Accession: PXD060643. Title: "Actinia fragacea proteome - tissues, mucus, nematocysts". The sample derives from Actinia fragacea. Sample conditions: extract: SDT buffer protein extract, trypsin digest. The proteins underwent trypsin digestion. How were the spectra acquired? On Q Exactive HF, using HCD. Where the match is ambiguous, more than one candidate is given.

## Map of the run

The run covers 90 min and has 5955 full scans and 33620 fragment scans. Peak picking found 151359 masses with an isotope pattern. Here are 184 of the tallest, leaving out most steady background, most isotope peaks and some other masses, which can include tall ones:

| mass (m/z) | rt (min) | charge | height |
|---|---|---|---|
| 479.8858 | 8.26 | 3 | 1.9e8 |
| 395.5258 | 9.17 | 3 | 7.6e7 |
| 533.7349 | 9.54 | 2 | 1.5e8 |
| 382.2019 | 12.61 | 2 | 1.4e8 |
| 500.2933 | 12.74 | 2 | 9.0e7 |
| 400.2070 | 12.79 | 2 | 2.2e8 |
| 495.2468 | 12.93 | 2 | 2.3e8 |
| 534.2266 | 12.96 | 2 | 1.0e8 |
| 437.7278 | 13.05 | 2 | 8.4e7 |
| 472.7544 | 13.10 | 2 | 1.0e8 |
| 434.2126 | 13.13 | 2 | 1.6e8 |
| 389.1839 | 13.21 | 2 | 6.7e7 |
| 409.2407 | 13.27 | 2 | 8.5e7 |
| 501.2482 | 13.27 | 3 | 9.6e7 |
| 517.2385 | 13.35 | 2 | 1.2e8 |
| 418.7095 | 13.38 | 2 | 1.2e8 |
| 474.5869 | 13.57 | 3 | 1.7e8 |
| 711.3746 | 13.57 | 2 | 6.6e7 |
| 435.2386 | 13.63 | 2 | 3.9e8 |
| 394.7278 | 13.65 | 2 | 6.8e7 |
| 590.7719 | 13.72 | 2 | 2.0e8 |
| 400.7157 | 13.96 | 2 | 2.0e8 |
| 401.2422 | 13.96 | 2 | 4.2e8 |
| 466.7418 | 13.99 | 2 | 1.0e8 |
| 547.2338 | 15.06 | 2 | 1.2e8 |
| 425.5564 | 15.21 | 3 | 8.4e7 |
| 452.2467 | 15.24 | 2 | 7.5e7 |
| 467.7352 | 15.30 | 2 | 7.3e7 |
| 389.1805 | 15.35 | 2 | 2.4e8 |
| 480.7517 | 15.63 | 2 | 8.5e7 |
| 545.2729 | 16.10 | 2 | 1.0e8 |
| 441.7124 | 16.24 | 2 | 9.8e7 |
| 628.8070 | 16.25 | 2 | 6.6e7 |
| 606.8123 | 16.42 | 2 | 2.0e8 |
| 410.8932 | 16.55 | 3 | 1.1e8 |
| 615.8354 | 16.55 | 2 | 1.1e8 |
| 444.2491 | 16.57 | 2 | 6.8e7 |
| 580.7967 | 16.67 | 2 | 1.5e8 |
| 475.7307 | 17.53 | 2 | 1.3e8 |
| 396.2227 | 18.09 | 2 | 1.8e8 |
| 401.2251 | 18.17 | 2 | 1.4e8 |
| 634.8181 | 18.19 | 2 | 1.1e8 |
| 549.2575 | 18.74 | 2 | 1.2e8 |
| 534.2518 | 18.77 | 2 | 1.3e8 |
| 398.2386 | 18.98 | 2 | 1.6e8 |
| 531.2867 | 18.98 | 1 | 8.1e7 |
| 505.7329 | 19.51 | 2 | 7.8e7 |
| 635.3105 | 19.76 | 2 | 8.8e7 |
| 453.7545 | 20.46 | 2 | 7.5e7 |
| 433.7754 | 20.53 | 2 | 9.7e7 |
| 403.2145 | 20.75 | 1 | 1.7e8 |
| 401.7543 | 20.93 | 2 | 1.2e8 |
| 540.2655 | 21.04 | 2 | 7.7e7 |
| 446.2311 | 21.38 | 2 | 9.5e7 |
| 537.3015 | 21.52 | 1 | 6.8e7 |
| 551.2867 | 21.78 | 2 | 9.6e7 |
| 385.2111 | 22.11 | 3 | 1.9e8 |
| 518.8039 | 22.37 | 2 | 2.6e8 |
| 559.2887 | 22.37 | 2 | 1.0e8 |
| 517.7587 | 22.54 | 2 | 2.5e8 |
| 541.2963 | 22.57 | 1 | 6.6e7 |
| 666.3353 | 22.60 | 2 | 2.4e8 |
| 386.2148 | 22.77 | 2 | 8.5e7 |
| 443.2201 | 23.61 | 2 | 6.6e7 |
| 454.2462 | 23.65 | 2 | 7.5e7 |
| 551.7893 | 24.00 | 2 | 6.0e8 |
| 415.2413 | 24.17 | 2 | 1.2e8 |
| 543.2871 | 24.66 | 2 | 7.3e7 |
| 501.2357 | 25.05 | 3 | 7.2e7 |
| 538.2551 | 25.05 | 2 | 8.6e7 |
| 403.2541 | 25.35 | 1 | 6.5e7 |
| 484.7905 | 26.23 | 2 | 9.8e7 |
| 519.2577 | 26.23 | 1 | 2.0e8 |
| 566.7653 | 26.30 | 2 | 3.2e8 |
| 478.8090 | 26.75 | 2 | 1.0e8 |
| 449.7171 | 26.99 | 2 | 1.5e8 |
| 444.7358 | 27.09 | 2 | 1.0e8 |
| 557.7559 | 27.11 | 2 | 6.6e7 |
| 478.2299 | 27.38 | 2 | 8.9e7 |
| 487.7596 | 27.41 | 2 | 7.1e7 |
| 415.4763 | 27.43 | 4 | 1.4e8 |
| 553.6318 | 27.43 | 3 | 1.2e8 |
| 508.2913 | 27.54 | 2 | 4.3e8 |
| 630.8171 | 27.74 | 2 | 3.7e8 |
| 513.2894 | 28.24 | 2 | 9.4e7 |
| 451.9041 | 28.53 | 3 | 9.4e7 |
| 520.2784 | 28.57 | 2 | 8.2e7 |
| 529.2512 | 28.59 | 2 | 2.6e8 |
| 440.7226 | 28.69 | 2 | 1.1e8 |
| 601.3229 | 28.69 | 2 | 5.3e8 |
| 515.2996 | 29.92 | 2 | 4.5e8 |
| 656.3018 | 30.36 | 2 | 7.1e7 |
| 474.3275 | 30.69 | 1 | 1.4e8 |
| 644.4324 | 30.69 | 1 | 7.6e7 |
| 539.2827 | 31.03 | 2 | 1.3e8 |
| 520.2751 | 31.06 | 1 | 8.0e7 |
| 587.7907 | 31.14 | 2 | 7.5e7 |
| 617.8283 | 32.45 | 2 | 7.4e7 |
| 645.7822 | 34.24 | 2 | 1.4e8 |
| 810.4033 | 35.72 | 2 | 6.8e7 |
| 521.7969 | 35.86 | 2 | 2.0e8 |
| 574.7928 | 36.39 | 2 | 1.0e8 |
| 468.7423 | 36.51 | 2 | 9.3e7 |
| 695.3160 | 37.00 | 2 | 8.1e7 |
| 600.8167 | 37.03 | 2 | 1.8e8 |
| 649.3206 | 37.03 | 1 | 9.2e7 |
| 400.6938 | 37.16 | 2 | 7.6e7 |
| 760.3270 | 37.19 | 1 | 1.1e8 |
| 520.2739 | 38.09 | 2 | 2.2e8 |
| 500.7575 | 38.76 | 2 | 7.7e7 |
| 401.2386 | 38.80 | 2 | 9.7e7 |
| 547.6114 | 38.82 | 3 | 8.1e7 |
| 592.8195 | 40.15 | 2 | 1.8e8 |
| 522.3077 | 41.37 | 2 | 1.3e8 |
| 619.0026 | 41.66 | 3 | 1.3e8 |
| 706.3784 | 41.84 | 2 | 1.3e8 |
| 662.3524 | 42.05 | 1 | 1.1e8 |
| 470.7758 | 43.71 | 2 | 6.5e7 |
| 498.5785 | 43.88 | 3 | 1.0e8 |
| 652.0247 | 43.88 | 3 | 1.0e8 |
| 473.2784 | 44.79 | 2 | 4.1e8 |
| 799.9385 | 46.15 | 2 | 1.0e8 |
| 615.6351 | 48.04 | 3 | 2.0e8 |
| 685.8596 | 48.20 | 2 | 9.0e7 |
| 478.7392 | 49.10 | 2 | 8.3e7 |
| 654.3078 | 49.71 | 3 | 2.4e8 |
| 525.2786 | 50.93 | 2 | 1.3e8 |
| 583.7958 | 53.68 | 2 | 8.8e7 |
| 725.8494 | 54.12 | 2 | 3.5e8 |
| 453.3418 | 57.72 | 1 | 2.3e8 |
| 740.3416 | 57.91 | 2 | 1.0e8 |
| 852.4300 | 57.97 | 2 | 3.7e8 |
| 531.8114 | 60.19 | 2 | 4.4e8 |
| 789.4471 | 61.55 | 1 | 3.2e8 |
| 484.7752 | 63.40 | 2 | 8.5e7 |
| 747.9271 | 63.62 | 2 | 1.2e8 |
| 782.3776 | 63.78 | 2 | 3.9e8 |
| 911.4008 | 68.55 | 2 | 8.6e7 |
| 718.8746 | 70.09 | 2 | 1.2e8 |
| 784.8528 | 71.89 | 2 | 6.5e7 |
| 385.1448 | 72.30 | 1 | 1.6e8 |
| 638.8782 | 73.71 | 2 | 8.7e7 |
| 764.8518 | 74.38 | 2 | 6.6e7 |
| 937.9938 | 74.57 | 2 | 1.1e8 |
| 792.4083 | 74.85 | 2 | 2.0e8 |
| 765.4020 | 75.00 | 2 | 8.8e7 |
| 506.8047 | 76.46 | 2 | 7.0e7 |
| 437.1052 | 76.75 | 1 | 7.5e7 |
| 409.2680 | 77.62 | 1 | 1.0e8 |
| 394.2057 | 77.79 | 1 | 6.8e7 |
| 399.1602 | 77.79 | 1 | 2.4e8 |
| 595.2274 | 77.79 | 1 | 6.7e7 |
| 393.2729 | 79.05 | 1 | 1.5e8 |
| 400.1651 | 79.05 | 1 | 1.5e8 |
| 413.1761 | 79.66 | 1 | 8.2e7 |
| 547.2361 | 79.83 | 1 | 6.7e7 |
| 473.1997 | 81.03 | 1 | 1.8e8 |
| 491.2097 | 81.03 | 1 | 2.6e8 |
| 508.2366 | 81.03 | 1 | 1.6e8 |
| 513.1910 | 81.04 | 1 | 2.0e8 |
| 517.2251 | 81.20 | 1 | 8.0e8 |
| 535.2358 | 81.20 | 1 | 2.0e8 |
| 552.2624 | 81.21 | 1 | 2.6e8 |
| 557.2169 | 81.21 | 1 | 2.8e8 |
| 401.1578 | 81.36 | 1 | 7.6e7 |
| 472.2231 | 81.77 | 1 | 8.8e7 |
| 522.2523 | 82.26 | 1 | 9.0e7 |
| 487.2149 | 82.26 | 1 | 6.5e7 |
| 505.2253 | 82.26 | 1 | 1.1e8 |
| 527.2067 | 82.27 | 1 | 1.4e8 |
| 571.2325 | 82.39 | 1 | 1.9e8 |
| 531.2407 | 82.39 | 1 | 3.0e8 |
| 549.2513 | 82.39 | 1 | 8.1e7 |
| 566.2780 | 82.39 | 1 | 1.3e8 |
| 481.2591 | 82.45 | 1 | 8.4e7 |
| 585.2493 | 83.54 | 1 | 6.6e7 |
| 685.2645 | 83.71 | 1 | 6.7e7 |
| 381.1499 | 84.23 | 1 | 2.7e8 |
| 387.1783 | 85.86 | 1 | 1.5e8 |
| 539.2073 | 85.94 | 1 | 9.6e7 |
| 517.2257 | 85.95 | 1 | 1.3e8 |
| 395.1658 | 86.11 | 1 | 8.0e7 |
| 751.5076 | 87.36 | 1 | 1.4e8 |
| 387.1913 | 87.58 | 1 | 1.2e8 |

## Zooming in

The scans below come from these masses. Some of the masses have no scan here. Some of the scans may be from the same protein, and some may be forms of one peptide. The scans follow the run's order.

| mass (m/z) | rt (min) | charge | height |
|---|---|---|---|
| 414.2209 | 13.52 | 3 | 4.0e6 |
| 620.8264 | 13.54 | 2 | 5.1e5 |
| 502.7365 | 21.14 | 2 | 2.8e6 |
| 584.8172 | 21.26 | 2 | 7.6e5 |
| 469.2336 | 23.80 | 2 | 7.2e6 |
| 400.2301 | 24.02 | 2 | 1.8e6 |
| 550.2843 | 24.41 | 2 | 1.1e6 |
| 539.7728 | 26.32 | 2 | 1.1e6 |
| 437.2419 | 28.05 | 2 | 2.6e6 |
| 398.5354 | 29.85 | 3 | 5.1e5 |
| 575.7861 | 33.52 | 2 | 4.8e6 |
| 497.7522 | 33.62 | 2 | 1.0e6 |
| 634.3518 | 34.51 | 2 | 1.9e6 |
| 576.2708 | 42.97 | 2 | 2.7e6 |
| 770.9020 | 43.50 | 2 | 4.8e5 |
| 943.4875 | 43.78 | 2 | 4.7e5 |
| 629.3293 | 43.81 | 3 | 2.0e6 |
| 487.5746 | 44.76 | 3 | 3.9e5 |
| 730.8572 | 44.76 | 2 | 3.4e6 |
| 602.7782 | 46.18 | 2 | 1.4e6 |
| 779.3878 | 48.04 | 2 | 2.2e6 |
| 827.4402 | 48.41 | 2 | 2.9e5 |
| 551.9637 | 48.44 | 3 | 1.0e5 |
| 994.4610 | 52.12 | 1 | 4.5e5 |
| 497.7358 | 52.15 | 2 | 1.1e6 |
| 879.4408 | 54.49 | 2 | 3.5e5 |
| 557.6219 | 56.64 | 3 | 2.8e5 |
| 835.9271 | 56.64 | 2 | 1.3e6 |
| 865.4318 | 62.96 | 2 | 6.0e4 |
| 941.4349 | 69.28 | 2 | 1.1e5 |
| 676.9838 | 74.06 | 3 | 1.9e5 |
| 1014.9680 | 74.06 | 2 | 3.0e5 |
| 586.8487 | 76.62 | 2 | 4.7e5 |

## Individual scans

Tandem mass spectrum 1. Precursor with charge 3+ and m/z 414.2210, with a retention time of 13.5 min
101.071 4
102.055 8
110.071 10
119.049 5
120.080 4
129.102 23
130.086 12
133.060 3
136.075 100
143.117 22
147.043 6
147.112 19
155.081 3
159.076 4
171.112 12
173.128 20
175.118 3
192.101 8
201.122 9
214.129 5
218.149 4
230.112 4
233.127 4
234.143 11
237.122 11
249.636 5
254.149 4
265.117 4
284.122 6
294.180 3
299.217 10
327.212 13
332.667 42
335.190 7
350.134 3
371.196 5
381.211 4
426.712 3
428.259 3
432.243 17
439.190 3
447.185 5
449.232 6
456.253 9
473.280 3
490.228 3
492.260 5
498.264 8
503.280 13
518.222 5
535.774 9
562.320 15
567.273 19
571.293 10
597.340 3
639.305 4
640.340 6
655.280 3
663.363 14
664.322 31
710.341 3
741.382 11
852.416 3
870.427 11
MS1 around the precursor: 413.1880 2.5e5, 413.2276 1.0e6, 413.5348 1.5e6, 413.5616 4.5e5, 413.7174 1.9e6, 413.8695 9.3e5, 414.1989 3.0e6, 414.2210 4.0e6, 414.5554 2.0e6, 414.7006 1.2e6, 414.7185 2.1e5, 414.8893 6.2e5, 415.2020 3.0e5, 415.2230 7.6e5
What it could be: {"VASLETHAPTSK": "confident, 99%"}
Matched peaks:
y1	147.11
y2	234.14
y3	335.19
y4	432.24
y5	503.28
y6	640.34
y7	741.38
y7++	371.20
y8	870.43
y9++	492.26
y10++	535.77
y11++	571.29
b2	171.11
y1-H2O	129.10
y1-NH3	130.09
y8-H2O	852.42
y8-H2O++	426.71
a2	143.12
ETHA internal	439.19
E immonium	102.06
H immonium	110.07

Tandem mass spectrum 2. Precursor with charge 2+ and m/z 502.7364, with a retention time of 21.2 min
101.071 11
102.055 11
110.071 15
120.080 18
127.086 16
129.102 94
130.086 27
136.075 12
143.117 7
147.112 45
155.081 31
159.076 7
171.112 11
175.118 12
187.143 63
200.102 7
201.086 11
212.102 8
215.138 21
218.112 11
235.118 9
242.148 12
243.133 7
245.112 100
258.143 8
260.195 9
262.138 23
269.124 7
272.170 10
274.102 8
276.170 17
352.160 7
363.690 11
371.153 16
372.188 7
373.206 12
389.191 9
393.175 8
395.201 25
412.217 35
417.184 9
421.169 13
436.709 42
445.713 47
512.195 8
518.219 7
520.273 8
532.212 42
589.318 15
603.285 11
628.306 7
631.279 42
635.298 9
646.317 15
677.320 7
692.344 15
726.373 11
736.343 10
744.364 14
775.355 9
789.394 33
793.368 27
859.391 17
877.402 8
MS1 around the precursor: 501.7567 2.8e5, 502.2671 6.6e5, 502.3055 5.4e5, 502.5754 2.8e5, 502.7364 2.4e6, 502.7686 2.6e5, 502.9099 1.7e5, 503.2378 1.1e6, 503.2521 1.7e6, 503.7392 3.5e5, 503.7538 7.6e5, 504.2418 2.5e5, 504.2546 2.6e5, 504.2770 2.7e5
What it could be: {"GGPGTDFKPE": "confident, 99%"}
Matched peaks:
y2	245.11
y3	373.21
y4	520.27
y5	635.30
y6	736.34
y7	793.37
y8++	445.71
b3	212.10
b4	269.12
y7-H2O	775.36
y8-H2O++	436.71
b5-H2O	352.16
GTD internal	274.10
PGTD internal	371.15
GTDF internal	421.17
PGTDF internal	518.22
PGTDFK internal	646.32
E immonium	102.06
F immonium	120.08

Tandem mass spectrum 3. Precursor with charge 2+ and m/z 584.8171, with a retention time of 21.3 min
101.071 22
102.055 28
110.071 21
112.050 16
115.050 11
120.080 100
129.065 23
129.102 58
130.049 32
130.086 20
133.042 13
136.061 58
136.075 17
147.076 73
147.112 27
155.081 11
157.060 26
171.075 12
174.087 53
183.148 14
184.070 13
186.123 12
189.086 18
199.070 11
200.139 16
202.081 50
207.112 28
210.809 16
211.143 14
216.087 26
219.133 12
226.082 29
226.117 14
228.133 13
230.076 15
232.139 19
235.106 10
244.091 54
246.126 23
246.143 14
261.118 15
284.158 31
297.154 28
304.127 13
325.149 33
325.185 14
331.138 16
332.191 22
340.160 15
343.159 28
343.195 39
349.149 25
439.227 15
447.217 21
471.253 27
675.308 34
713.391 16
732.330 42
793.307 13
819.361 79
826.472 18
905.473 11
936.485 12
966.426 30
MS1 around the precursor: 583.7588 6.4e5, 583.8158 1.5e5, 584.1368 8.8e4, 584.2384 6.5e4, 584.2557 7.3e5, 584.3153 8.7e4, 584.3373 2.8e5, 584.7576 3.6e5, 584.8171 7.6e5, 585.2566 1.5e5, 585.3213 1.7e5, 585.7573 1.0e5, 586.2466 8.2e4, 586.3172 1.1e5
What it could be: {"ENVLKPQNVQ": "confident, 99%"}
Matched peaks:
y1	147.08
y2	246.14
y6	713.39
y7	826.47
b2	244.09
b3	343.16
y1-H2O	129.07
y1-NH3	130.05
y2-H2O	228.13
b2-H2O	226.08
b3-H2O	325.15
b5-NH3++	284.16
b6-H2O++	332.19
b8-H2O	905.47
a1	102.06
PQN internal	340.16
PQNV internal	439.23
Q immonium	101.07

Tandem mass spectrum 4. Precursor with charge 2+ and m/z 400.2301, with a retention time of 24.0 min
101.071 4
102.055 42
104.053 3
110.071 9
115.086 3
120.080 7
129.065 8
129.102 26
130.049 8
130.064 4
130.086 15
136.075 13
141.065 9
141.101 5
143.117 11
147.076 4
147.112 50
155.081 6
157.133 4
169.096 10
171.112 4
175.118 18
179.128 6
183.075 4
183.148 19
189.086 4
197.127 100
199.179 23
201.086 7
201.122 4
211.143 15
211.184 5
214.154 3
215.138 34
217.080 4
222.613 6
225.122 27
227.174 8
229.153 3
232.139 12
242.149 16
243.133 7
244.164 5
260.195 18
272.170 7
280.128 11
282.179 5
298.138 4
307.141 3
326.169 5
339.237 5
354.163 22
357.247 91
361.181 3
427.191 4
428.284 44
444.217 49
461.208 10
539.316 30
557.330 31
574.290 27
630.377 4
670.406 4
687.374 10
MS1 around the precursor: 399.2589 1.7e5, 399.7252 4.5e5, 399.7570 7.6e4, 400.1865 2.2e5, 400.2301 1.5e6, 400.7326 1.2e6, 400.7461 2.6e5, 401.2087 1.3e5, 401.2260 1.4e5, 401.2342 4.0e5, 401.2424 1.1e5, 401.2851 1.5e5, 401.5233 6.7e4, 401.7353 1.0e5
What it could be: {"ELEAPLK": "confident, 99%"}
Matched peaks:
y1	147.11
y2	260.20
y3	357.25
y4	428.28
y5	557.33
y6	670.41
b2	243.13
y1-H2O	129.10
y1-NH3	130.09
y3-H2O	339.24
y5-H2O	539.32
b2-H2O	225.12
b3-H2O	354.16
a1	102.06
a2	215.14
AP-CO internal	141.10
AP internal	169.10
EA-H2O internal	183.08
PL-CO internal	183.15
EA internal	201.09
PL internal	211.14
EAP-H2O internal	280.13
APL internal	282.18
EAP internal	298.14

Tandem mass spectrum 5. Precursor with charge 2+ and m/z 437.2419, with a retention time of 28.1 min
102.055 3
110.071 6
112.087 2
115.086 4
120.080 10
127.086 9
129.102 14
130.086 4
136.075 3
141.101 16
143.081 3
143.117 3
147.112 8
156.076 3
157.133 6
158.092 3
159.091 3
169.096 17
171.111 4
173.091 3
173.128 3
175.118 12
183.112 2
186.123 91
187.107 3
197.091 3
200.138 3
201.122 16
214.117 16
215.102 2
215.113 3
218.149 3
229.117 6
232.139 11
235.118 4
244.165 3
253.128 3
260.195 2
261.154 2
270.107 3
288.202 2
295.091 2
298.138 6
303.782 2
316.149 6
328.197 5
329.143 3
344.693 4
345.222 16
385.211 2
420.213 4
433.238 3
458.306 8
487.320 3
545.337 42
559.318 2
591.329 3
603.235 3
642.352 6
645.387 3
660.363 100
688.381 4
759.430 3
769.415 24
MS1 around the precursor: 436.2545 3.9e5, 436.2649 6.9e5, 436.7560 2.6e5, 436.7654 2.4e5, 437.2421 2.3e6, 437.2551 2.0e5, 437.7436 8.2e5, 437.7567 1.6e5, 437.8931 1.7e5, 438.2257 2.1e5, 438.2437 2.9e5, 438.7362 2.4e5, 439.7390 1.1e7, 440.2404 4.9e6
What it could be: {"NVDSIIGR": "confident, 99%"}
Matched peaks:
y1	175.12
y2	232.14
y3	345.22
y4	458.31
y5	545.34
y6	660.36
y7	759.43
b2	214.12
b3	329.14
y1-NH3	158.09
y2-NH3	215.11
y3-NH3	328.20
b2-NH3	197.09
a2	186.12
IG-CO internal	143.12
IG internal	171.11
SI-CO internal	173.13
SI-H2O internal	183.11
VD-CO internal	187.11
SI internal	201.12
VD internal	215.10
DSI-H2O internal	298.14
DSI internal	316.15
R-NH3 immonium	112.09

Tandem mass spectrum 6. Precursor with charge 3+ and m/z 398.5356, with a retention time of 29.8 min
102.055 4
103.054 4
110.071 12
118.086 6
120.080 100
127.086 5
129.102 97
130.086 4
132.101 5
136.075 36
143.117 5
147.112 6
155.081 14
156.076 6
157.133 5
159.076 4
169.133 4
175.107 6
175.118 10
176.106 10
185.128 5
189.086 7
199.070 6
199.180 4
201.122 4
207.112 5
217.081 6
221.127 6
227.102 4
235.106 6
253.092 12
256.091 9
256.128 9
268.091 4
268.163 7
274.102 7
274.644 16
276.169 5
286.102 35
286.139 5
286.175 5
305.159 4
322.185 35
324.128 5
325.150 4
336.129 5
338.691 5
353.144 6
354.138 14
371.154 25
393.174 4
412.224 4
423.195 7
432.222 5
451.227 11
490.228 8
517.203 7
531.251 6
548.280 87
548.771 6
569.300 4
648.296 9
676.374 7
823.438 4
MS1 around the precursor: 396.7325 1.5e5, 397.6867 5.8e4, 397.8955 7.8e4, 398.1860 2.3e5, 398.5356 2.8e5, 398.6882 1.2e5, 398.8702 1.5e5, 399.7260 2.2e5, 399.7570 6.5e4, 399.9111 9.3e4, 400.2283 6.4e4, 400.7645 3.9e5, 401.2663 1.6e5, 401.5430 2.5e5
What it could be: {"PGTDFKPEFR": "confident, 99%"}
Matched peaks:
y1	175.12
y2	322.19
y3	451.23
y4	548.28
y4++	274.64
y5	676.37
y5++	338.69
y6	823.44
y6++	412.22
y9++	548.77
b2	155.08
b3	256.13
b4	371.15
y2-NH3	305.16
y4-NH3	531.25
b4-H2O	353.14
a2	127.09
GT internal	159.08
TD-CO internal	189.09
TD-H2O internal	199.07
TD internal	217.08
PE internal	227.10
GTD-H2O internal	256.09
GTD internal	274.10
FK internal	276.17
E immonium	102.06
F immonium	120.08

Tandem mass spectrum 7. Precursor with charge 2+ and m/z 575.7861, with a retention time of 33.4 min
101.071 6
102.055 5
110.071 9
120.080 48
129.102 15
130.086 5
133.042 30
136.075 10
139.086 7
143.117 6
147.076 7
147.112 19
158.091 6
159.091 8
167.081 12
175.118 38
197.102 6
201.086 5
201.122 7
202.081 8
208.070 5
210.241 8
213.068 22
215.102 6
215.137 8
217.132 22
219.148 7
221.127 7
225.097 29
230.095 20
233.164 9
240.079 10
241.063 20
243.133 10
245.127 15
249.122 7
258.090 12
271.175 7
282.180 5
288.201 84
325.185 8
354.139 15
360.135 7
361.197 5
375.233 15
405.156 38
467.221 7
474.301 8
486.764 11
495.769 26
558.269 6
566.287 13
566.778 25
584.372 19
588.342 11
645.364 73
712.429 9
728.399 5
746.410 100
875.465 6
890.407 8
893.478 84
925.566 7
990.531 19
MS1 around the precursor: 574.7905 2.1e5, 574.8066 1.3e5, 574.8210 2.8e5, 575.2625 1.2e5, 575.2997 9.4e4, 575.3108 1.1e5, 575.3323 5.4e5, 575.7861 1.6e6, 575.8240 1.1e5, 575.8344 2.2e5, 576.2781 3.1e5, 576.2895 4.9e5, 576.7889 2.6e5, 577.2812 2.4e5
What it could be: {"C[+57.0215]PFTGNVSIR": "confident, 99%"}
Matched peaks:
y1	175.12
y2	288.20
y3	375.23
y4	474.30
y5	588.34
y6	645.36
y7	746.41
y8	893.48
y9	990.53
y9++	495.77
b2	258.09
b3	405.16
y1-NH3	158.09
y2-NH3	271.18
y7-H2O	728.40
y8-H2O	875.47
y9-H2O++	486.76
b2-H2O	240.08
a1	133.04
a2	230.10
precursor-H2O++	566.78
SI internal	201.12
PF-CO internal	217.13
FT-CO internal	221.13
PF internal	245.13
FT internal	249.12
F immonium	120.08

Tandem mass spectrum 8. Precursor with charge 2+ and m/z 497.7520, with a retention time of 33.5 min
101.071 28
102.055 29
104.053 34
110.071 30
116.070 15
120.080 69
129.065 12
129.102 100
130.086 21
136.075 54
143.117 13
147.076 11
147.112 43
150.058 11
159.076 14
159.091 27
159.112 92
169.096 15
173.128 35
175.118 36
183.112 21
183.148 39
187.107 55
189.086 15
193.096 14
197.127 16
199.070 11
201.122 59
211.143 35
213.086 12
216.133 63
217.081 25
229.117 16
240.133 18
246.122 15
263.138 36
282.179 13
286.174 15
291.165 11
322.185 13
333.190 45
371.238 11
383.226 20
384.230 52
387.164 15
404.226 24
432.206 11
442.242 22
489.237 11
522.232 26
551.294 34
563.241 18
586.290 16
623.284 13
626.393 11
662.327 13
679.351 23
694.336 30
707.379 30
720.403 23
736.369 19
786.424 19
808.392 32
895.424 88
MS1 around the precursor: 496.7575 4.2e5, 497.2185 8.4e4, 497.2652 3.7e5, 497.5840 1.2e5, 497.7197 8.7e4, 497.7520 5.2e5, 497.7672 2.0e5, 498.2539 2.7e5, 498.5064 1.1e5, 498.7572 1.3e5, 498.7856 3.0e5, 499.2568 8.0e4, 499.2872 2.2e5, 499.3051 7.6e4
What it could be: {"VSEQFAWK": "confident, 99%"}
Matched peaks:
y1	147.11
y2	333.19
y3	404.23
y4	551.29
y5	679.35
y6	808.39
y7	895.42
b2	187.11
y1-H2O	129.10
y1-NH3	130.09
y5-NH3	662.33
b2-H2O	169.10
a2	159.11
precursor-NH3++	489.24
Q immonium	101.07
E immonium	102.06
F immonium	120.08
W immonium	159.09

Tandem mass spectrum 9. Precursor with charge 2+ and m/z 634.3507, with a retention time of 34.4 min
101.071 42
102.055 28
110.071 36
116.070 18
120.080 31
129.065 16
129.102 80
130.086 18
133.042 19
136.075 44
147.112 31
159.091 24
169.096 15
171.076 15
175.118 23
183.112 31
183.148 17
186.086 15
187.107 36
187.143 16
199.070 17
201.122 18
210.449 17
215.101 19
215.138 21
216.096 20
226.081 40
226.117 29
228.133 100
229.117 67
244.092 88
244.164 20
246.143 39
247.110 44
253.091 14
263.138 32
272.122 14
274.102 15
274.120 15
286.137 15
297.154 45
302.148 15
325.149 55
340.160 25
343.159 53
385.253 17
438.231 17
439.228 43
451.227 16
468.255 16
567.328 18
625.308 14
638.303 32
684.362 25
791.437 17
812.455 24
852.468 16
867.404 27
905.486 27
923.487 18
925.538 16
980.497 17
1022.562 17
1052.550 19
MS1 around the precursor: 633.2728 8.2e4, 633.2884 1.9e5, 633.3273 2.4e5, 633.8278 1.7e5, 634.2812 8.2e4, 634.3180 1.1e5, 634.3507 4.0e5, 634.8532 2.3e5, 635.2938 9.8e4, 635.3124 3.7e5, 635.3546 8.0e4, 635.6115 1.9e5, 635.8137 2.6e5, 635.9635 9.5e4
Compared with scan 3, this peptide measures about 99.07 Da heavier. Shared peaks include scan 3's b2 and b3. Shifted by that mass: scan 3's y1 to 246.14 (y2 here), y6 to 812.46 (y7 here), y7 to 925.54 (y8 here).
What it could be: {"ENVLKPQNVQV": "confident, 99%"}
Matched peaks:
y2	246.14
y6	684.36
y7	812.46
y8	925.54
b2	244.09
b3	343.16
b8	923.49
b9	1022.56
y2-H2O	228.13
y2-NH3	229.12
b2-H2O	226.08
b3-H2O	325.15
b4-H2O	438.23
b7-H2O	791.44
b8-H2O	905.49
a1	102.06
a2	216.10
PQN internal	340.16
PQNV internal	439.23
KPQN internal	468.26
Q immonium	101.07

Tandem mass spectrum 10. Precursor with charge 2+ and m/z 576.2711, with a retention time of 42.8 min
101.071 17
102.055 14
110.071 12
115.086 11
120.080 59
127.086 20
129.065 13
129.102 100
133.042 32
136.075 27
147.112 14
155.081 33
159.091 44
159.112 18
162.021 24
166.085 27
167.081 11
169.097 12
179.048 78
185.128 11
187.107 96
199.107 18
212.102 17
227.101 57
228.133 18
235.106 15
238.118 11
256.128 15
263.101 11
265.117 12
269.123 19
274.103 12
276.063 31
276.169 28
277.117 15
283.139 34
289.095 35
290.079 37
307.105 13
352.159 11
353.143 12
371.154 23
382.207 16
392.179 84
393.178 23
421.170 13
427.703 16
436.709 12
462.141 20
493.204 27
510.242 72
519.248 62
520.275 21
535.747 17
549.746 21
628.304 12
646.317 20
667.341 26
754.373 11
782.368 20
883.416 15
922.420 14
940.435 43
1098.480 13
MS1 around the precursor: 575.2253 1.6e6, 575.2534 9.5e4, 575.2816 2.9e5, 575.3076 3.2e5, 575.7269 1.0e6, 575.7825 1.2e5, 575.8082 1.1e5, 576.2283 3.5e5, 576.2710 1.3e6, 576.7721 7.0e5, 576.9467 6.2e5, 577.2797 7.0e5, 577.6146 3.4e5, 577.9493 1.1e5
Relative to scan 2, this peptide measures about 147.07 Da heavier. Shared peaks include that scan's b3 and b4. Moved by the same mass: scan 2's y2 to 392.18 (y3 here), y3 to 520.28 (y4 here), y4 to 667.34 (y5 here), y5 to 782.37 (y6 here), y6 to 883.42 (y7 here).
What it could be: {"GGPGTDFKPEF": "confident, 99%"}
Matched peaks:
y1	166.09
y3	392.18
y4	520.28
y5	667.34
y6	782.37
y7	883.42
y8	940.44
y9++	519.25
b3	212.10
b4	269.12
y2-H2O	277.12
y8-H2O	922.42
y9-H2O++	510.24
b5-H2O	352.16
PGT-H2O internal	238.12
PGT internal	256.13
GTD internal	274.10
PGTD internal	371.15
GTDF internal	421.17
PGTDFK internal	646.32
E immonium	102.06
F immonium	120.08

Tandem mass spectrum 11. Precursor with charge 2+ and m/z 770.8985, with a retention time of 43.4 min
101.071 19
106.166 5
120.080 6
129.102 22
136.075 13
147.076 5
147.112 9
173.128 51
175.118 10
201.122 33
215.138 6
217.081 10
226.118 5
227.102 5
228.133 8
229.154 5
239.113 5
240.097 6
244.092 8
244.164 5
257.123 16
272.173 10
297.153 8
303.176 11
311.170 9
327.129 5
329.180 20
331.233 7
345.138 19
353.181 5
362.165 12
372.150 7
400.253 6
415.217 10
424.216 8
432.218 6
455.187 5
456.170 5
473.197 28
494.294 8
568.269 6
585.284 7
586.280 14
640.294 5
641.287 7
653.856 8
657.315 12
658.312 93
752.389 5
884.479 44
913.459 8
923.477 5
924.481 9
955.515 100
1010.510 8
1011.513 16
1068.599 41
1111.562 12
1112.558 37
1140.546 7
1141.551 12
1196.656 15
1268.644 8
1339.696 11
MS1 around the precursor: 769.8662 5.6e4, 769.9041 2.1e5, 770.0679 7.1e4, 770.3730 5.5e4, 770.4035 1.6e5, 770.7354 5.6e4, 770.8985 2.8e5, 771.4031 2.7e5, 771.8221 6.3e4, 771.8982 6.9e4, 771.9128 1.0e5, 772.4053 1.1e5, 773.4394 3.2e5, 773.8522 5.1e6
What it could be: {"TDQQIALLPEEQR": "confident, 99%"}
Matched peaks:
y1	175.12
y2	303.18
y3	432.22
y5	658.31
y7	884.48
y8	955.52
y9	1068.60
y10	1196.66
b2	217.08
b3	345.14
b4	473.20
b5	586.28
b6	657.32
y5-NH3	641.29
y11-H2O++	653.86
b3-H2O	327.13
b4-H2O	455.19
b4-NH3	456.17
b5-H2O	568.27
b6-NH3	640.29
b7-H2O	752.39
PE internal	227.10
DQ internal	244.09
QQ internal	257.12
DQQ internal	372.15
Q immonium	101.07

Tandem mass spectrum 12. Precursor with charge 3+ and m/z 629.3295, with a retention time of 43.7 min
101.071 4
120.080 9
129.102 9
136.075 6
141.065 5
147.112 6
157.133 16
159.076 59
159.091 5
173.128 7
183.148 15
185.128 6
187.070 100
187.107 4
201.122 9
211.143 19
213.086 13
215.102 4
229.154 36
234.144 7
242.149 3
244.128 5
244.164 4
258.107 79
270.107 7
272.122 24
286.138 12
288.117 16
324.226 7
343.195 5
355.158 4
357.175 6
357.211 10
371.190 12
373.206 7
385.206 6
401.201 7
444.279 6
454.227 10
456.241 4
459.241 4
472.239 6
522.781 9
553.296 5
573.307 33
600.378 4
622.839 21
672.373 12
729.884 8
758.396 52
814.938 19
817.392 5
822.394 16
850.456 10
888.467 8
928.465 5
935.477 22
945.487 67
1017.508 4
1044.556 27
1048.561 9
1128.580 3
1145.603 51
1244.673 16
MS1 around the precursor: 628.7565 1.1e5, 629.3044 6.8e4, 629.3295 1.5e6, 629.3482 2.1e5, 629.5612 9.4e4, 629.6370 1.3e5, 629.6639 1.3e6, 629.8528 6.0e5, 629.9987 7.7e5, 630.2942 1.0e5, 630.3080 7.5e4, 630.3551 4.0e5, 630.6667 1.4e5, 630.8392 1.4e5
What it could be: {"DAALGDVVTVGQC[+57.0215]RPLSK": "confident, 99%"}
Matched peaks:
y1	147.11
y2	234.14
y4	444.28
y5	600.38
y7	888.47
y8	945.49
y9	1044.56
y9++	522.78
y10	1145.60
y10++	573.31
y11	1244.67
y11++	622.84
y12++	672.37
y13++	729.88
y14++	758.40
y15++	814.94
y16++	850.46
b2	187.07
b3	258.11
b4	371.19
y1-H2O	129.10
y8-NH3	928.47
y10-NH3	1128.58
a2	159.08
a4	343.20
AL-CO internal	157.13
VT-CO internal	173.13
AL internal	185.13
DV-CO internal	187.11
VT internal	201.12
DV internal	215.10
ALG internal	242.15
GDV internal	272.12
LGD internal	286.14
ALGD internal	357.18
VTVG internal	357.21
LGDV internal	385.21
Q immonium	101.07
Probably mixed in: IPIIGTEQYPK, 2+, precursor 629.85. Ions: b2 211.14, y2 244.16, b3 324.23, y7 822.39, y8 935.48, y9 1048.56

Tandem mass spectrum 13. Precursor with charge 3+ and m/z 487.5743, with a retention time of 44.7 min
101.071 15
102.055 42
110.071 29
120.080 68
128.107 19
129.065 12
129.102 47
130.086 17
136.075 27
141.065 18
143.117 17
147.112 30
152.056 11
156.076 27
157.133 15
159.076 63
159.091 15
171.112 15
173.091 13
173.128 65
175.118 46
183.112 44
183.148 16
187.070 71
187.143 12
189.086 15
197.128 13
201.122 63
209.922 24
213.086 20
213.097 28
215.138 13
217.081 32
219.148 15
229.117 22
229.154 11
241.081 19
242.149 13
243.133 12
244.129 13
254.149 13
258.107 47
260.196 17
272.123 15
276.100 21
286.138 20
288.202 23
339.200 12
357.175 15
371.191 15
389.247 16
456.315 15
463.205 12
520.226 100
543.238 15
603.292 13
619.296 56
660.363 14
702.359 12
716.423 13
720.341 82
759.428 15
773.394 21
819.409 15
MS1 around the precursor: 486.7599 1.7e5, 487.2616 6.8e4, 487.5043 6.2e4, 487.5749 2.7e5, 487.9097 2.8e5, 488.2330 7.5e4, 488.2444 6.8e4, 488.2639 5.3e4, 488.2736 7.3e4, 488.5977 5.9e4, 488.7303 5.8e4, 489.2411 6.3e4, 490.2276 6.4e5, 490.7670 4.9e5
Relative to scan 12, this peptide measures about 425.27 Da lighter. Shared peaks include that scan's b2, b3 and b4. Moved by the same mass: that scan's y5 to 175.12 (y1 here), y7 to 463.21 (y3 here), y8 to 520.23 (y4 here), y9 to 619.30 (y5 here), y10 to 720.34 (y6 here).
What it could be: {"DAALGDVVTVGQC[+57.0215]R": "confident, 99%"}
Matched peaks:
y1	175.12
y3	463.21
y4	520.23
y5	619.30
y6	720.34
y7	819.41
b2	187.07
b3	258.11
b4	371.19
b6	543.24
a2	159.08
ALG internal	242.15
GDV internal	272.12
LGD internal	286.14
ALGD internal	357.18
Q immonium	101.07

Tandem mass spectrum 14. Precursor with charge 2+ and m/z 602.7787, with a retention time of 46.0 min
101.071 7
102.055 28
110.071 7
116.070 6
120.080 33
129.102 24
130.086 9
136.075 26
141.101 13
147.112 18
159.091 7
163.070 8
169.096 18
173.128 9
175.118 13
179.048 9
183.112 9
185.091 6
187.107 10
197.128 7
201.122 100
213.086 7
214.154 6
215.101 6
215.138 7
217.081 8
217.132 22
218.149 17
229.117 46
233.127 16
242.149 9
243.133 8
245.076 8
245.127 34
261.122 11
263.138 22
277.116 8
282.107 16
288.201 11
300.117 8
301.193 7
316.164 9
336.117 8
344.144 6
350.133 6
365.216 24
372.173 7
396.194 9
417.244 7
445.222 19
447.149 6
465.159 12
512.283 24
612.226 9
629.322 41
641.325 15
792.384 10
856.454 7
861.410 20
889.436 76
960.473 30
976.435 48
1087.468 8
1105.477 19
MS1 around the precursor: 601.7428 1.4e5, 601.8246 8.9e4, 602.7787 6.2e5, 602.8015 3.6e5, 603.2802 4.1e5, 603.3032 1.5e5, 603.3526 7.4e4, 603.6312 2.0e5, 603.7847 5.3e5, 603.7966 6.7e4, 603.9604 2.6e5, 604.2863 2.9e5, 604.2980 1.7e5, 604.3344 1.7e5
What it could be: {"VEDGYEFFAK": "confident, 99%"}
Matched peaks:
y1	147.11
y2	218.15
y3	365.22
y4	512.28
y5	641.33
y7	861.41
y8	976.44
y9	1105.48
b2	229.12
b3	344.14
y1-H2O	129.10
y1-NH3	130.09
y9-H2O	1087.47
a2	201.12
DGY internal	336.12
GYE internal	350.13
EDGY internal	465.16
E immonium	102.06
F immonium	120.08
Y immonium	136.08

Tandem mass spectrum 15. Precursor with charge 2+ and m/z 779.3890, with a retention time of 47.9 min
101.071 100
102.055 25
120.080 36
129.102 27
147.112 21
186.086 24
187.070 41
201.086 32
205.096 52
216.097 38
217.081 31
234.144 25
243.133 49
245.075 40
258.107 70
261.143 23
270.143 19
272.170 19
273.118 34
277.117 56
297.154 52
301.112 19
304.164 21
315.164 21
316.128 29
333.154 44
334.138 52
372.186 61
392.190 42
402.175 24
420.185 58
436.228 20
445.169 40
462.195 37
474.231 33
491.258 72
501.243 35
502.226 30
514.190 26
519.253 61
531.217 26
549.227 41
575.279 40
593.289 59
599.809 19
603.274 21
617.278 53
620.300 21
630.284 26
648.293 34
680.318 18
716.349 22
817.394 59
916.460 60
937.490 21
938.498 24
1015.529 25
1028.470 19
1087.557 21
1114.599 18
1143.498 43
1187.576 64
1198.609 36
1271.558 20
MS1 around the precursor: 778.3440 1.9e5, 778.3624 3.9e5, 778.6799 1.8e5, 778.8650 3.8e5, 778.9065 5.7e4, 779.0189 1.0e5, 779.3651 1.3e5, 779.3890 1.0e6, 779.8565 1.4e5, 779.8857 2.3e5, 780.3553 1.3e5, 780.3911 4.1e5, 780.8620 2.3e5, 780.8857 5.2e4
Compared with scan 13, the neutral mass is about 97.06 Da heavier. Shared peaks include scan 13's b2 and b3. Shifted by that mass: scan 13's y4 to 617.28 (y5 here), y5 to 716.35 (y6 here), y6 to 817.39 (y7 here), y7 to 916.46 (y8 here).
What it could be: {"DAALGDVVTVGQC[+57.0215]RP": "confident, 99%"}
Matched peaks:
y2	272.17
y5	617.28
y6	716.35
y7	817.39
y8	916.46
y9	1015.53
y11	1187.58
b2	187.07
b3	258.11
Q immonium	101.07

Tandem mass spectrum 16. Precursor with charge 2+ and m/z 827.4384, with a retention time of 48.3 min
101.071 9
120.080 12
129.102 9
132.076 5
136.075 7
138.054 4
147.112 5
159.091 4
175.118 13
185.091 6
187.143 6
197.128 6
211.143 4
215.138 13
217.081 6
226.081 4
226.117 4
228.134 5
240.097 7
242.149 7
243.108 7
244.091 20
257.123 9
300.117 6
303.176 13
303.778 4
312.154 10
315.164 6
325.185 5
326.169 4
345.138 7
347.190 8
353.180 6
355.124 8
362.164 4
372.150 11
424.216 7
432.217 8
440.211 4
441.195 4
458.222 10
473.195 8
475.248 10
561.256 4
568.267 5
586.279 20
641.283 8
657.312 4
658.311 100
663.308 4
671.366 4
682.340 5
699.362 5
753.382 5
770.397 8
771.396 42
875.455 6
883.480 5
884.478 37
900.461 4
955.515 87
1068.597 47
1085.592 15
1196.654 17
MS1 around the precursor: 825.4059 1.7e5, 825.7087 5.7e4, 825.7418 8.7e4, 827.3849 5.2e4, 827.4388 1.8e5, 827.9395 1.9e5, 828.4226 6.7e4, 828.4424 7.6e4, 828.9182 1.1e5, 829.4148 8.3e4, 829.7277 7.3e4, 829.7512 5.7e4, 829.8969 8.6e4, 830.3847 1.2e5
Relative to scan 11, the neutral mass is about 113.08 Da heavier. The peaks in common include that scan's y1, y2, y3, y5, y7, y8, y9 and y10. Shifted by that mass: scan 11's b3 to 458.22 (b4 here), b4 to 586.28 (b5 here), b5 to 699.36 (b6 here), b6 to 770.40 (b7 here).
What it could be: {"LTDQQIALLPEEQR": "confident, 99%"}
Matched peaks:
y1	175.12
y2	303.18
y3	432.22
y4	561.26
y5	658.31
y6	771.40
y7	884.48
y8	955.52
y9	1068.60
y10	1196.65
b2	215.14
b4	458.22
b5	586.28
b6	699.36
b7	770.40
b8	883.48
y5-NH3	641.28
b2-H2O	197.13
b3-H2O	312.15
b4-H2O	440.21
b4-NH3	441.20
b5-H2O	568.27
b6-NH3	682.34
a2	187.14
a6	671.37
LP internal	211.14
TD internal	217.08
QI internal	242.15
DQ internal	244.09
QQ internal	257.12
TDQ internal	345.14
DQQ internal	372.15
TDQQ internal	473.20
Q immonium	101.07

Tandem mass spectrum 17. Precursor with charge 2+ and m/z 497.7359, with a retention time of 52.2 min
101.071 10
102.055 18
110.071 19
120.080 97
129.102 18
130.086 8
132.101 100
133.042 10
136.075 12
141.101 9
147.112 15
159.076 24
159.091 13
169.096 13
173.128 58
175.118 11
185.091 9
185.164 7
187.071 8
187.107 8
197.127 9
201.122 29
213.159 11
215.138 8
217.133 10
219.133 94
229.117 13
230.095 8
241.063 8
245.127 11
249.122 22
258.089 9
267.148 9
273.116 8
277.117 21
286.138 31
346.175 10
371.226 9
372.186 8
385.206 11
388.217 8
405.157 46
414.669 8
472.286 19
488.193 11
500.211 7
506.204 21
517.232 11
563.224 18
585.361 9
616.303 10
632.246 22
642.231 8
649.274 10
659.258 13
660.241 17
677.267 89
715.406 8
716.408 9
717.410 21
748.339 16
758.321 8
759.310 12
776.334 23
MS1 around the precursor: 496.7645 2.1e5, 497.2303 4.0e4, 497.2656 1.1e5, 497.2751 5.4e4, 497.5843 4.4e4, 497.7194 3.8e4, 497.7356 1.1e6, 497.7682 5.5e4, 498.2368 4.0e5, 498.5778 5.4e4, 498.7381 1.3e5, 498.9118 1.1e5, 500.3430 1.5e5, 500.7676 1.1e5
Compared with scan 7, the neutral mass is about 156.10 Da lighter. Shared peaks include scan 7's b2 and b3. Moved by the same mass: that scan's y2 to 132.10 (y1 here), y3 to 219.13 (y2 here).
What it could be: {"C[+57.0215]PFTGNVSI": "confident, 99%"}
Matched peaks:
y1	132.10
y2	219.13
b2	258.09
b3	405.16
b4	506.20
b5	563.22
b6	677.27
b7	776.33
y2-H2O	201.12
b4-H2O	488.19
b6-H2O	659.26
b6-NH3	660.24
b7-H2O	758.32
b7-NH3	759.31
a1	133.04
a2	230.10
a6	649.27
a7	748.34
TG internal	159.08
VS-H2O internal	169.10
VS internal	187.11
PF-CO internal	217.13
PF internal	245.13
FT internal	249.12
TGN internal	273.12
PFT internal	346.18
TGNV internal	372.19
PFTGNV internal	616.30
F immonium	120.08

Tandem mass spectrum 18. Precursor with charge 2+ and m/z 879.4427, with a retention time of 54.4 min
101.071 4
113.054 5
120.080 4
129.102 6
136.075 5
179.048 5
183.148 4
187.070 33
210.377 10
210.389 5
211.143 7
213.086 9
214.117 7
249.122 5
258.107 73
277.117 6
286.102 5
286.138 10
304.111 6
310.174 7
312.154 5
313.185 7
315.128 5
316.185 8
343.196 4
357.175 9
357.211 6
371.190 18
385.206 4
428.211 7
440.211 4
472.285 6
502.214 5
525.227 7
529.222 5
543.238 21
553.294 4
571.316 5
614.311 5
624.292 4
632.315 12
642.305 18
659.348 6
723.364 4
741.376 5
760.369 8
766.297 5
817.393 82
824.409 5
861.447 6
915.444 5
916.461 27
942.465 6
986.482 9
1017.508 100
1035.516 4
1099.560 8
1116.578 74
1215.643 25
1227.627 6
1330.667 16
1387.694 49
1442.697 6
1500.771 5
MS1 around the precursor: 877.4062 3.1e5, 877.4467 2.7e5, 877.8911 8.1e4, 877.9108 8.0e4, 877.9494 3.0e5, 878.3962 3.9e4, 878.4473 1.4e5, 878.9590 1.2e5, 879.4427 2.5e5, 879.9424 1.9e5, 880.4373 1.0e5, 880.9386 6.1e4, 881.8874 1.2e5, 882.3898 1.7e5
Compared with scan 12, this peptide measures about 128.10 Da lighter. Shared peaks include that scan's b2, b3 and b4. Moved by the same mass: that scan's y4 to 316.19 (y3 here), y5 to 472.29 (y4 here), y7 to 760.37 (y6 here), y8 to 817.39 (y7 here), y9 to 916.46 (y8 here).
What it could be: {"DAALGDVVTVGQC[+57.0215]RPLS": "confident, 99%"}
Matched peaks:
y3	316.19
y4	472.29
y5	632.32
y6	760.37
y7	817.39
y8	916.46
y9	1017.51
y10	1116.58
y11	1215.64
y12	1330.67
y13	1387.69
y14	1500.77
b2	187.07
b3	258.11
b4	371.19
b5	428.21
b6	543.24
b7	642.31
b8	741.38
b14	1442.70
b6-H2O	525.23
b7-H2O	624.29
b8-H2O	723.36
b9-H2O	824.41
a4	343.20
a7	614.31
PL-CO internal	183.15
PL internal	211.14
LGD internal	286.14
AALG internal	313.19
ALGD internal	357.18
VTVG internal	357.21
LGDV internal	385.21
GQC[+57.0215]R internal	502.21
Q immonium	101.07

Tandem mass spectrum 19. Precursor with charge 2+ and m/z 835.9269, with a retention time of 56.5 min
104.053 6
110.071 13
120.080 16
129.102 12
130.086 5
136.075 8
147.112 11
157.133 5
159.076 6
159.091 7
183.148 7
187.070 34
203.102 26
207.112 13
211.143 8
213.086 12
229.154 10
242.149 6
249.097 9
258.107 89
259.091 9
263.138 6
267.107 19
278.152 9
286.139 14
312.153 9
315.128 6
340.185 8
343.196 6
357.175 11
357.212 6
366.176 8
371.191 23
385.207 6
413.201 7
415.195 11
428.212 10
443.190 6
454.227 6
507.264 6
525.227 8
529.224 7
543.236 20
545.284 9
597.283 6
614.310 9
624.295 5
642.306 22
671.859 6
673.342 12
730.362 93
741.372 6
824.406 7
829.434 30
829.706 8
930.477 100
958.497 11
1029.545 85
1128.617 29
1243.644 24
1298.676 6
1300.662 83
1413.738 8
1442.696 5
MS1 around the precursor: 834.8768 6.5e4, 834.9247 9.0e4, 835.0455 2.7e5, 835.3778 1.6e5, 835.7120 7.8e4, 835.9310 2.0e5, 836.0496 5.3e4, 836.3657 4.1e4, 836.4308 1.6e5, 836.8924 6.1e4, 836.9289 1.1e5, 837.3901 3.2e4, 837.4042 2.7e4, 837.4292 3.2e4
Against scan 18, the neutral mass is about 87.03 Da lighter. The peaks in common include that scan's b2, b3, b4, b5, b6, b7, b8 and b14. Shifted by that mass: scan 18's y3 to 229.15 (y2 here), y5 to 545.28 (y4 here), y6 to 673.34 (y5 here), y7 to 730.36 (y6 here), y8 to 829.43 (y7 here).
What it could be: {"DAALGDVVTVGQC[+57.0215]RPL": "confident, 99%"}
Matched peaks:
y2	229.15
y4	545.28
y5	673.34
y6	730.36
y7	829.43
y8	930.48
y9	1029.55
y10	1128.62
y11	1243.64
y12	1300.66
y13	1413.74
b2	187.07
b3	258.11
b4	371.19
b5	428.21
b6	543.24
b7	642.31
b8	741.37
b14	1442.70
y2-H2O	211.14
b6-H2O	525.23
b7-H2O	624.30
b9-H2O	824.41
a2	159.08
a4	343.20
a7	614.31
ALG internal	242.15
LGD internal	286.14
ALGD internal	357.18
VTVG internal	357.21
LGDV internal	385.21

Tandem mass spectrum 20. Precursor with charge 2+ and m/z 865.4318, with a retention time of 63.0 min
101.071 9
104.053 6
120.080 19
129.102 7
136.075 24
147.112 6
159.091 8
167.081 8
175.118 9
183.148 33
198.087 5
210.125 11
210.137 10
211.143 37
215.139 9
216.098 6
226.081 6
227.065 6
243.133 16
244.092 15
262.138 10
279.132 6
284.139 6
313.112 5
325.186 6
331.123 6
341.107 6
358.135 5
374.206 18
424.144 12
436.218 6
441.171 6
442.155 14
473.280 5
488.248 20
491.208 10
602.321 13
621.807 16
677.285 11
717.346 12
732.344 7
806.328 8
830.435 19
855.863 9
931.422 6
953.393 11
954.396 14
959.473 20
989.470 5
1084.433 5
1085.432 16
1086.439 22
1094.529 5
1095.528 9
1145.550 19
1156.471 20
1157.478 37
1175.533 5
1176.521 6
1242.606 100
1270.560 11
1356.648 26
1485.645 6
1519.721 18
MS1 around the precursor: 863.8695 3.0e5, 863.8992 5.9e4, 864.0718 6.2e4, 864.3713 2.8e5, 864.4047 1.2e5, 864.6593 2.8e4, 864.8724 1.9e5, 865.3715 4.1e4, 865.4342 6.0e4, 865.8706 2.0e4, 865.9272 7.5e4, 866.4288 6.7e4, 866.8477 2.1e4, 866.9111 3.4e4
What it could be: {"PLYNPWELDEVAQR": "confident, 99%"}
Matched peaks:
y1	175.12
y4	473.28
y5	602.32
y6	717.35
y7	830.44
y8	959.47
y9	1145.55
y10	1242.61
y10++	621.81
y12	1519.72
b2	211.14
b3	374.21
b4	488.25
b11	1356.65
a2	183.15
EL-CO internal	215.14
EL internal	243.13
PW internal	284.14
Q immonium	101.07
Y immonium	136.08
W immonium	159.09

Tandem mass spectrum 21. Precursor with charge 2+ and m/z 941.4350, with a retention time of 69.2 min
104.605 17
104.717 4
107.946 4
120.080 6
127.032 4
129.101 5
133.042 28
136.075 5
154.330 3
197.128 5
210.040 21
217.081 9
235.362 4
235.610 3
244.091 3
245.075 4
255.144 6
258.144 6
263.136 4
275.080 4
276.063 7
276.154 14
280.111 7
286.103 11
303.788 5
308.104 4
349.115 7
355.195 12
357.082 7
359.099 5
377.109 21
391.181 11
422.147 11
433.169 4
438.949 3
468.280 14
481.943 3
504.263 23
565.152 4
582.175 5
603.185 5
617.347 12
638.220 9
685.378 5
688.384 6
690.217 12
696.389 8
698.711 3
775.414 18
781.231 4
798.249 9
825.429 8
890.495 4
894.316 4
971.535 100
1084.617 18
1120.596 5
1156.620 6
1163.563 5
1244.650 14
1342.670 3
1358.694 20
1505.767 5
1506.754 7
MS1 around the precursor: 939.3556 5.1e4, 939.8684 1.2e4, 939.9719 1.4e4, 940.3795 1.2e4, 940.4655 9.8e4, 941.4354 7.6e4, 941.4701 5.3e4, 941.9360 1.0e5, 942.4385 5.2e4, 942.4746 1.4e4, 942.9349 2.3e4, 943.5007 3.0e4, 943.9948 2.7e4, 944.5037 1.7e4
What it could be: {"TDC[+57.0215]FNC[+57.0215]LPVSAILDEK": "confident, 99%"}
Matched peaks:
y2	276.15
y3	391.18
y4	504.26
y5	617.35
y6	688.38
y7	775.41
y9	971.54
y10	1084.62
y11	1244.65
y12	1358.69
y13	1505.77
b2	217.08
b3	377.11
b5	638.22
b6	798.25
y1-H2O	129.10
y2-H2O	258.14
b3-H2O	359.10
b6-NH3	781.23
a3	349.12
PV internal	197.13
DE internal	245.08
NC[+57.0215] internal	275.08
DC[+57.0215] internal	276.06
C[+57.0215]F-CO internal	280.11
C[+57.0215]F internal	308.10
PVSA internal	355.20
C[+57.0215]FN internal	422.15
PVSAI internal	468.28
C[+57.0215]FNC[+57.0215] internal	582.18
F immonium	120.08
C(cam) immonium	133.04

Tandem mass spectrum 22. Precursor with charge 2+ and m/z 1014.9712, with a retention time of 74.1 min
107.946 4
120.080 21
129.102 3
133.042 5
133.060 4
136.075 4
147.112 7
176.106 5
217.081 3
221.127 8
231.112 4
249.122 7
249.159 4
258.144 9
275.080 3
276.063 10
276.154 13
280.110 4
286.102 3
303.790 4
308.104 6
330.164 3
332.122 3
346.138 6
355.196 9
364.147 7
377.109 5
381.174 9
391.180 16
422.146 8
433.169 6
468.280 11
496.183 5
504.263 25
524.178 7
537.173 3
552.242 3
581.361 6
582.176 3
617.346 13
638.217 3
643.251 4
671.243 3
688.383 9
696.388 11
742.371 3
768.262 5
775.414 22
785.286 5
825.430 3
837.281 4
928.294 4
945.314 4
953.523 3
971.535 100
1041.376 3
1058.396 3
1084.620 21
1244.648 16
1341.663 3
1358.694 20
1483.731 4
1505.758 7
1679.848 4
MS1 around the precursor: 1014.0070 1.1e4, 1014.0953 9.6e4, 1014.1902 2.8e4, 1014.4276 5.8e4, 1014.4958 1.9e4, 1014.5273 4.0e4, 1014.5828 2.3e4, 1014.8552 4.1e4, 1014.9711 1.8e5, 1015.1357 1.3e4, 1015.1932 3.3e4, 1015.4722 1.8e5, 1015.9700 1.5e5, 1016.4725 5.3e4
Relative to scan 21, this peptide measures about 147.07 Da heavier. The peaks in common include scan 21's y5, y6, y7, y9, y10, y11, y12 and y13. Moved by the same mass: that scan's b2 to 364.15 (b3 here), b3 to 524.18 (b4 here), b5 to 785.29 (b6 here), b6 to 945.31 (b7 here).
What it could be: {"FTDC[+57.0215]FNC[+57.0215]LPVSAILDEK": "confident, 99%"}
Matched peaks:
y1	147.11
y2	276.15
y3	391.18
y4	504.26
y5	617.35
y6	688.38
y7	775.41
y9	971.54
y10	1084.62
y11	1244.65
y12	1358.69
y13	1505.76
b2	249.12
b3	364.15
b4	524.18
b5	671.24
b6	785.29
b7	945.31
b8	1058.40
y1-H2O	129.10
y2-H2O	258.14
y9-H2O	953.52
y12-NH3	1341.66
b2-H2O	231.11
b3-H2O	346.14
b6-NH3	768.26
b7-NH3	928.29
b8-NH3	1041.38
a2	221.13
a4	496.18
a5	643.25
TD internal	217.08
NC[+57.0215] internal	275.08
DC[+57.0215] internal	276.06
C[+57.0215]F-CO internal	280.11
C[+57.0215]F internal	308.10
PVSA internal	355.20
TDC[+57.0215] internal	377.11
C[+57.0215]FN internal	422.15
PVSAI internal	468.28
DC[+57.0215]FN internal	537.17
PVSAIL internal	581.36
C[+57.0215]FNC[+57.0215] internal	582.18
F immonium	120.08
C(cam) immonium	133.04

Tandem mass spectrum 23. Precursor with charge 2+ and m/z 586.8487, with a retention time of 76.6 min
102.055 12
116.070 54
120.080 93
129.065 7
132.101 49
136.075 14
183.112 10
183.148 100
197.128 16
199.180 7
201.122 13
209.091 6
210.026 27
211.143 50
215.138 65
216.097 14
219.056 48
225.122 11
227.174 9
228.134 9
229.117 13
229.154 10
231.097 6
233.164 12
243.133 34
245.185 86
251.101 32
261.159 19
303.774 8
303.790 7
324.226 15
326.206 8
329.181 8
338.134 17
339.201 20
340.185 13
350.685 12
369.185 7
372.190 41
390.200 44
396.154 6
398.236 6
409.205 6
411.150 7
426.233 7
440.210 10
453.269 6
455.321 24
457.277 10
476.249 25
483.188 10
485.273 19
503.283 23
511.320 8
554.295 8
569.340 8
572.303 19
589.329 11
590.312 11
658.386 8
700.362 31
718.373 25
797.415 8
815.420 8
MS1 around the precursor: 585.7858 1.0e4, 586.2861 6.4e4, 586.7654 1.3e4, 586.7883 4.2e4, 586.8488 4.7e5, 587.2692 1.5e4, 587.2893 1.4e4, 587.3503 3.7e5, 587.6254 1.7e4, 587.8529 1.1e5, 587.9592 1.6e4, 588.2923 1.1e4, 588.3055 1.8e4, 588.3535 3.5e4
What it could be: {"EIFLSQPILL": "confident, 99%"}
Matched peaks:
y1	132.10
y2	245.19
y4	455.32
b2	243.13
b3	390.20
b4	503.28
b5	590.31
b6	718.37
b7	815.42
y2-H2O	227.17
b2-H2O	225.12
b3-H2O	372.19
b4-H2O	485.27
b5-H2O	572.30
b6-H2O	700.36
b7-H2O	797.42
a1	102.06
a2	215.14
LS-H2O internal	183.11
PI-CO internal	183.15
LS internal	201.12
PI internal	211.14
SQ internal	216.10
IF-CO internal	233.16
IF internal	261.16
PIL internal	324.23
LSQ internal	329.18
QPI internal	339.20
LSQP internal	426.23
FLSQ internal	476.25
F immonium	120.08

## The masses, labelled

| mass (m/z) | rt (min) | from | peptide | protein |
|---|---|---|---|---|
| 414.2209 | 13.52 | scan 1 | VASLETHAPTSK | Cytochrome b-c1 complex subunit 2, mitochondrial-like (A0A6P8I9F6) |
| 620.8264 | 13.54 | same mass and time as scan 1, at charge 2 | VASLETHAPTSK | Cytochrome b-c1 complex subunit 2, mitochondrial-like (A0A6P8I9F6) |
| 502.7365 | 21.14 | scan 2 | GGPGTDFKPE | 40S ribosomal protein S10-like (A0A6P8J0E9) |
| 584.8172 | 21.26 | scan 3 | ENVLKPQNVQ | Cytochrome b-c1 complex subunit 2, mitochondrial-like (A0A6P8I9F6) |
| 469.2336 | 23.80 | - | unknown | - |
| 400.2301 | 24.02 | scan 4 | ELEAPLK | Serine/threonine-protein phosphatase (A0A6P8HCM8) |
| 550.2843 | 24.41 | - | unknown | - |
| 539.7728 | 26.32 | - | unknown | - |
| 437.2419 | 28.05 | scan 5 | NVDSIIGR | Serine/threonine-protein phosphatase (A0A6P8HCM8) |
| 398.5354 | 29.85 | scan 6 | PGTDFKPEFR | 40S ribosomal protein S10-like (A0A6P8J0E9) |
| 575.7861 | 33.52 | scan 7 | C[+57.0215]PFTGNVSIR | Small ribosomal subunit protein uS17 (A0A6P8ICF9) |
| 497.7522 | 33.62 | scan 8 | VSEQFAWK | 40S ribosomal protein S10-like (A0A6P8J0E9) |
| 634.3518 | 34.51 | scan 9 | ENVLKPQNVQV | Cytochrome b-c1 complex subunit 2, mitochondrial-like (A0A6P8I9F6) |
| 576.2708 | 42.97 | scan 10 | GGPGTDFKPEF | 40S ribosomal protein S10-like (A0A6P8J0E9) |
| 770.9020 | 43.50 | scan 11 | TDQQIALLPEEQR | Cleavage stimulation factor subunit 2-like (A0A6P8H9K7) |
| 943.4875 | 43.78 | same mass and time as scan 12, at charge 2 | DAALGDVVTVGQC[+57.0215]RPLSK | Small ribosomal subunit protein uS17 (A0A6P8ICF9) |
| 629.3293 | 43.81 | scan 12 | DAALGDVVTVGQC[+57.0215]RPLSK | Small ribosomal subunit protein uS17 (A0A6P8ICF9) |
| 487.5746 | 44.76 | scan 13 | DAALGDVVTVGQC[+57.0215]R | Small ribosomal subunit protein uS17 (A0A6P8ICF9) |
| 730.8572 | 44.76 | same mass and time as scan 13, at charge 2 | DAALGDVVTVGQC[+57.0215]R | Small ribosomal subunit protein uS17 (A0A6P8ICF9) |
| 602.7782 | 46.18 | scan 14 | VEDGYEFFAK | Serine/threonine-protein phosphatase (A0A6P8HCM8) |
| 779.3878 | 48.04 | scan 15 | DAALGDVVTVGQC[+57.0215]RP | Small ribosomal subunit protein uS17 (A0A6P8ICF9) |
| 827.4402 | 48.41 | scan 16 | LTDQQIALLPEEQR | Cleavage stimulation factor subunit 2-like (A0A6P8H9K7) |
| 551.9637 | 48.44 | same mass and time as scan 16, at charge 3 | LTDQQIALLPEEQR | Cleavage stimulation factor subunit 2-like (A0A6P8H9K7) |
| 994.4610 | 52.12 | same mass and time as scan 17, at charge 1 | C[+57.0215]PFTGNVSI | Small ribosomal subunit protein uS17 (A0A6P8ICF9) |
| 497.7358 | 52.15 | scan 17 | C[+57.0215]PFTGNVSI | Small ribosomal subunit protein uS17 (A0A6P8ICF9) |
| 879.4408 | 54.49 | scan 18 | DAALGDVVTVGQC[+57.0215]RPLS | Small ribosomal subunit protein uS17 (A0A6P8ICF9) |
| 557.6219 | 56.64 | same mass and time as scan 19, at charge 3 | DAALGDVVTVGQC[+57.0215]RPL | Small ribosomal subunit protein uS17 (A0A6P8ICF9) |
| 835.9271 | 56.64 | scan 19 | DAALGDVVTVGQC[+57.0215]RPL | Small ribosomal subunit protein uS17 (A0A6P8ICF9) |
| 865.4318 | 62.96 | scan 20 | PLYNPWELDEVAQR | Cytochrome b-c1 complex subunit 2, mitochondrial-like (A0A6P8I9F6) |
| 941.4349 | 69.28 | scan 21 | TDC[+57.0215]FNC[+57.0215]LPVSAILDEK | Serine/threonine-protein phosphatase (A0A6P8HCM8) |
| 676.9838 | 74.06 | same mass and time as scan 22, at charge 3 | FTDC[+57.0215]FNC[+57.0215]LPVSAILDEK | Serine/threonine-protein phosphatase (A0A6P8HCM8) |
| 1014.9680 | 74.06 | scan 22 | FTDC[+57.0215]FNC[+57.0215]LPVSAILDEK | Serine/threonine-protein phosphatase (A0A6P8HCM8) |
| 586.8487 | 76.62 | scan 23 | EIFLSQPILL | Serine/threonine-protein phosphatase (A0A6P8HCM8) |

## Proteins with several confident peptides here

- Scans 1, 3, 9 and 20: 4 peptides of Cytochrome b-c1 complex subunit 2, mitochondrial-like (LOC116297235, A0A6P8I9F6, Actinia tenebrosa). These scans cover residues 44-54, 63-74 and 158-171 of its 704 residues.
- Scans 2, 6, 8 and 10: 4 peptides of 40S ribosomal protein S10-like (LOC116306921, A0A6P8J0E9, Actinia tenebrosa). These scans cover residues 56-63 and 137-148 of its 166 residues.
- Scans 4, 5, 14, 21, 22 and 23: 6 peptides of Serine/threonine-protein phosphatase (LOC116287876, A0A6P8HCM8, Actinia tenebrosa). These scans cover residues 8-15, 44-60, 152-168 and 251-260 of its 328 residues.
- Scans 7, 12, 13, 15, 17, 18 and 19: 7 peptides of Small ribosomal subunit protein uS17 (LOC116298382, A0A6P8ICF9, Actinia tenebrosa). These scans cover residues 59-68 and 118-135 of its 160 residues.
- Scans 11 and 16: 2 peptides of Cleavage stimulation factor subunit 2-like (LOC116286964, A0A6P8H9K7, Actinia tenebrosa). These scans cover residues 486-499 of its 513 residues.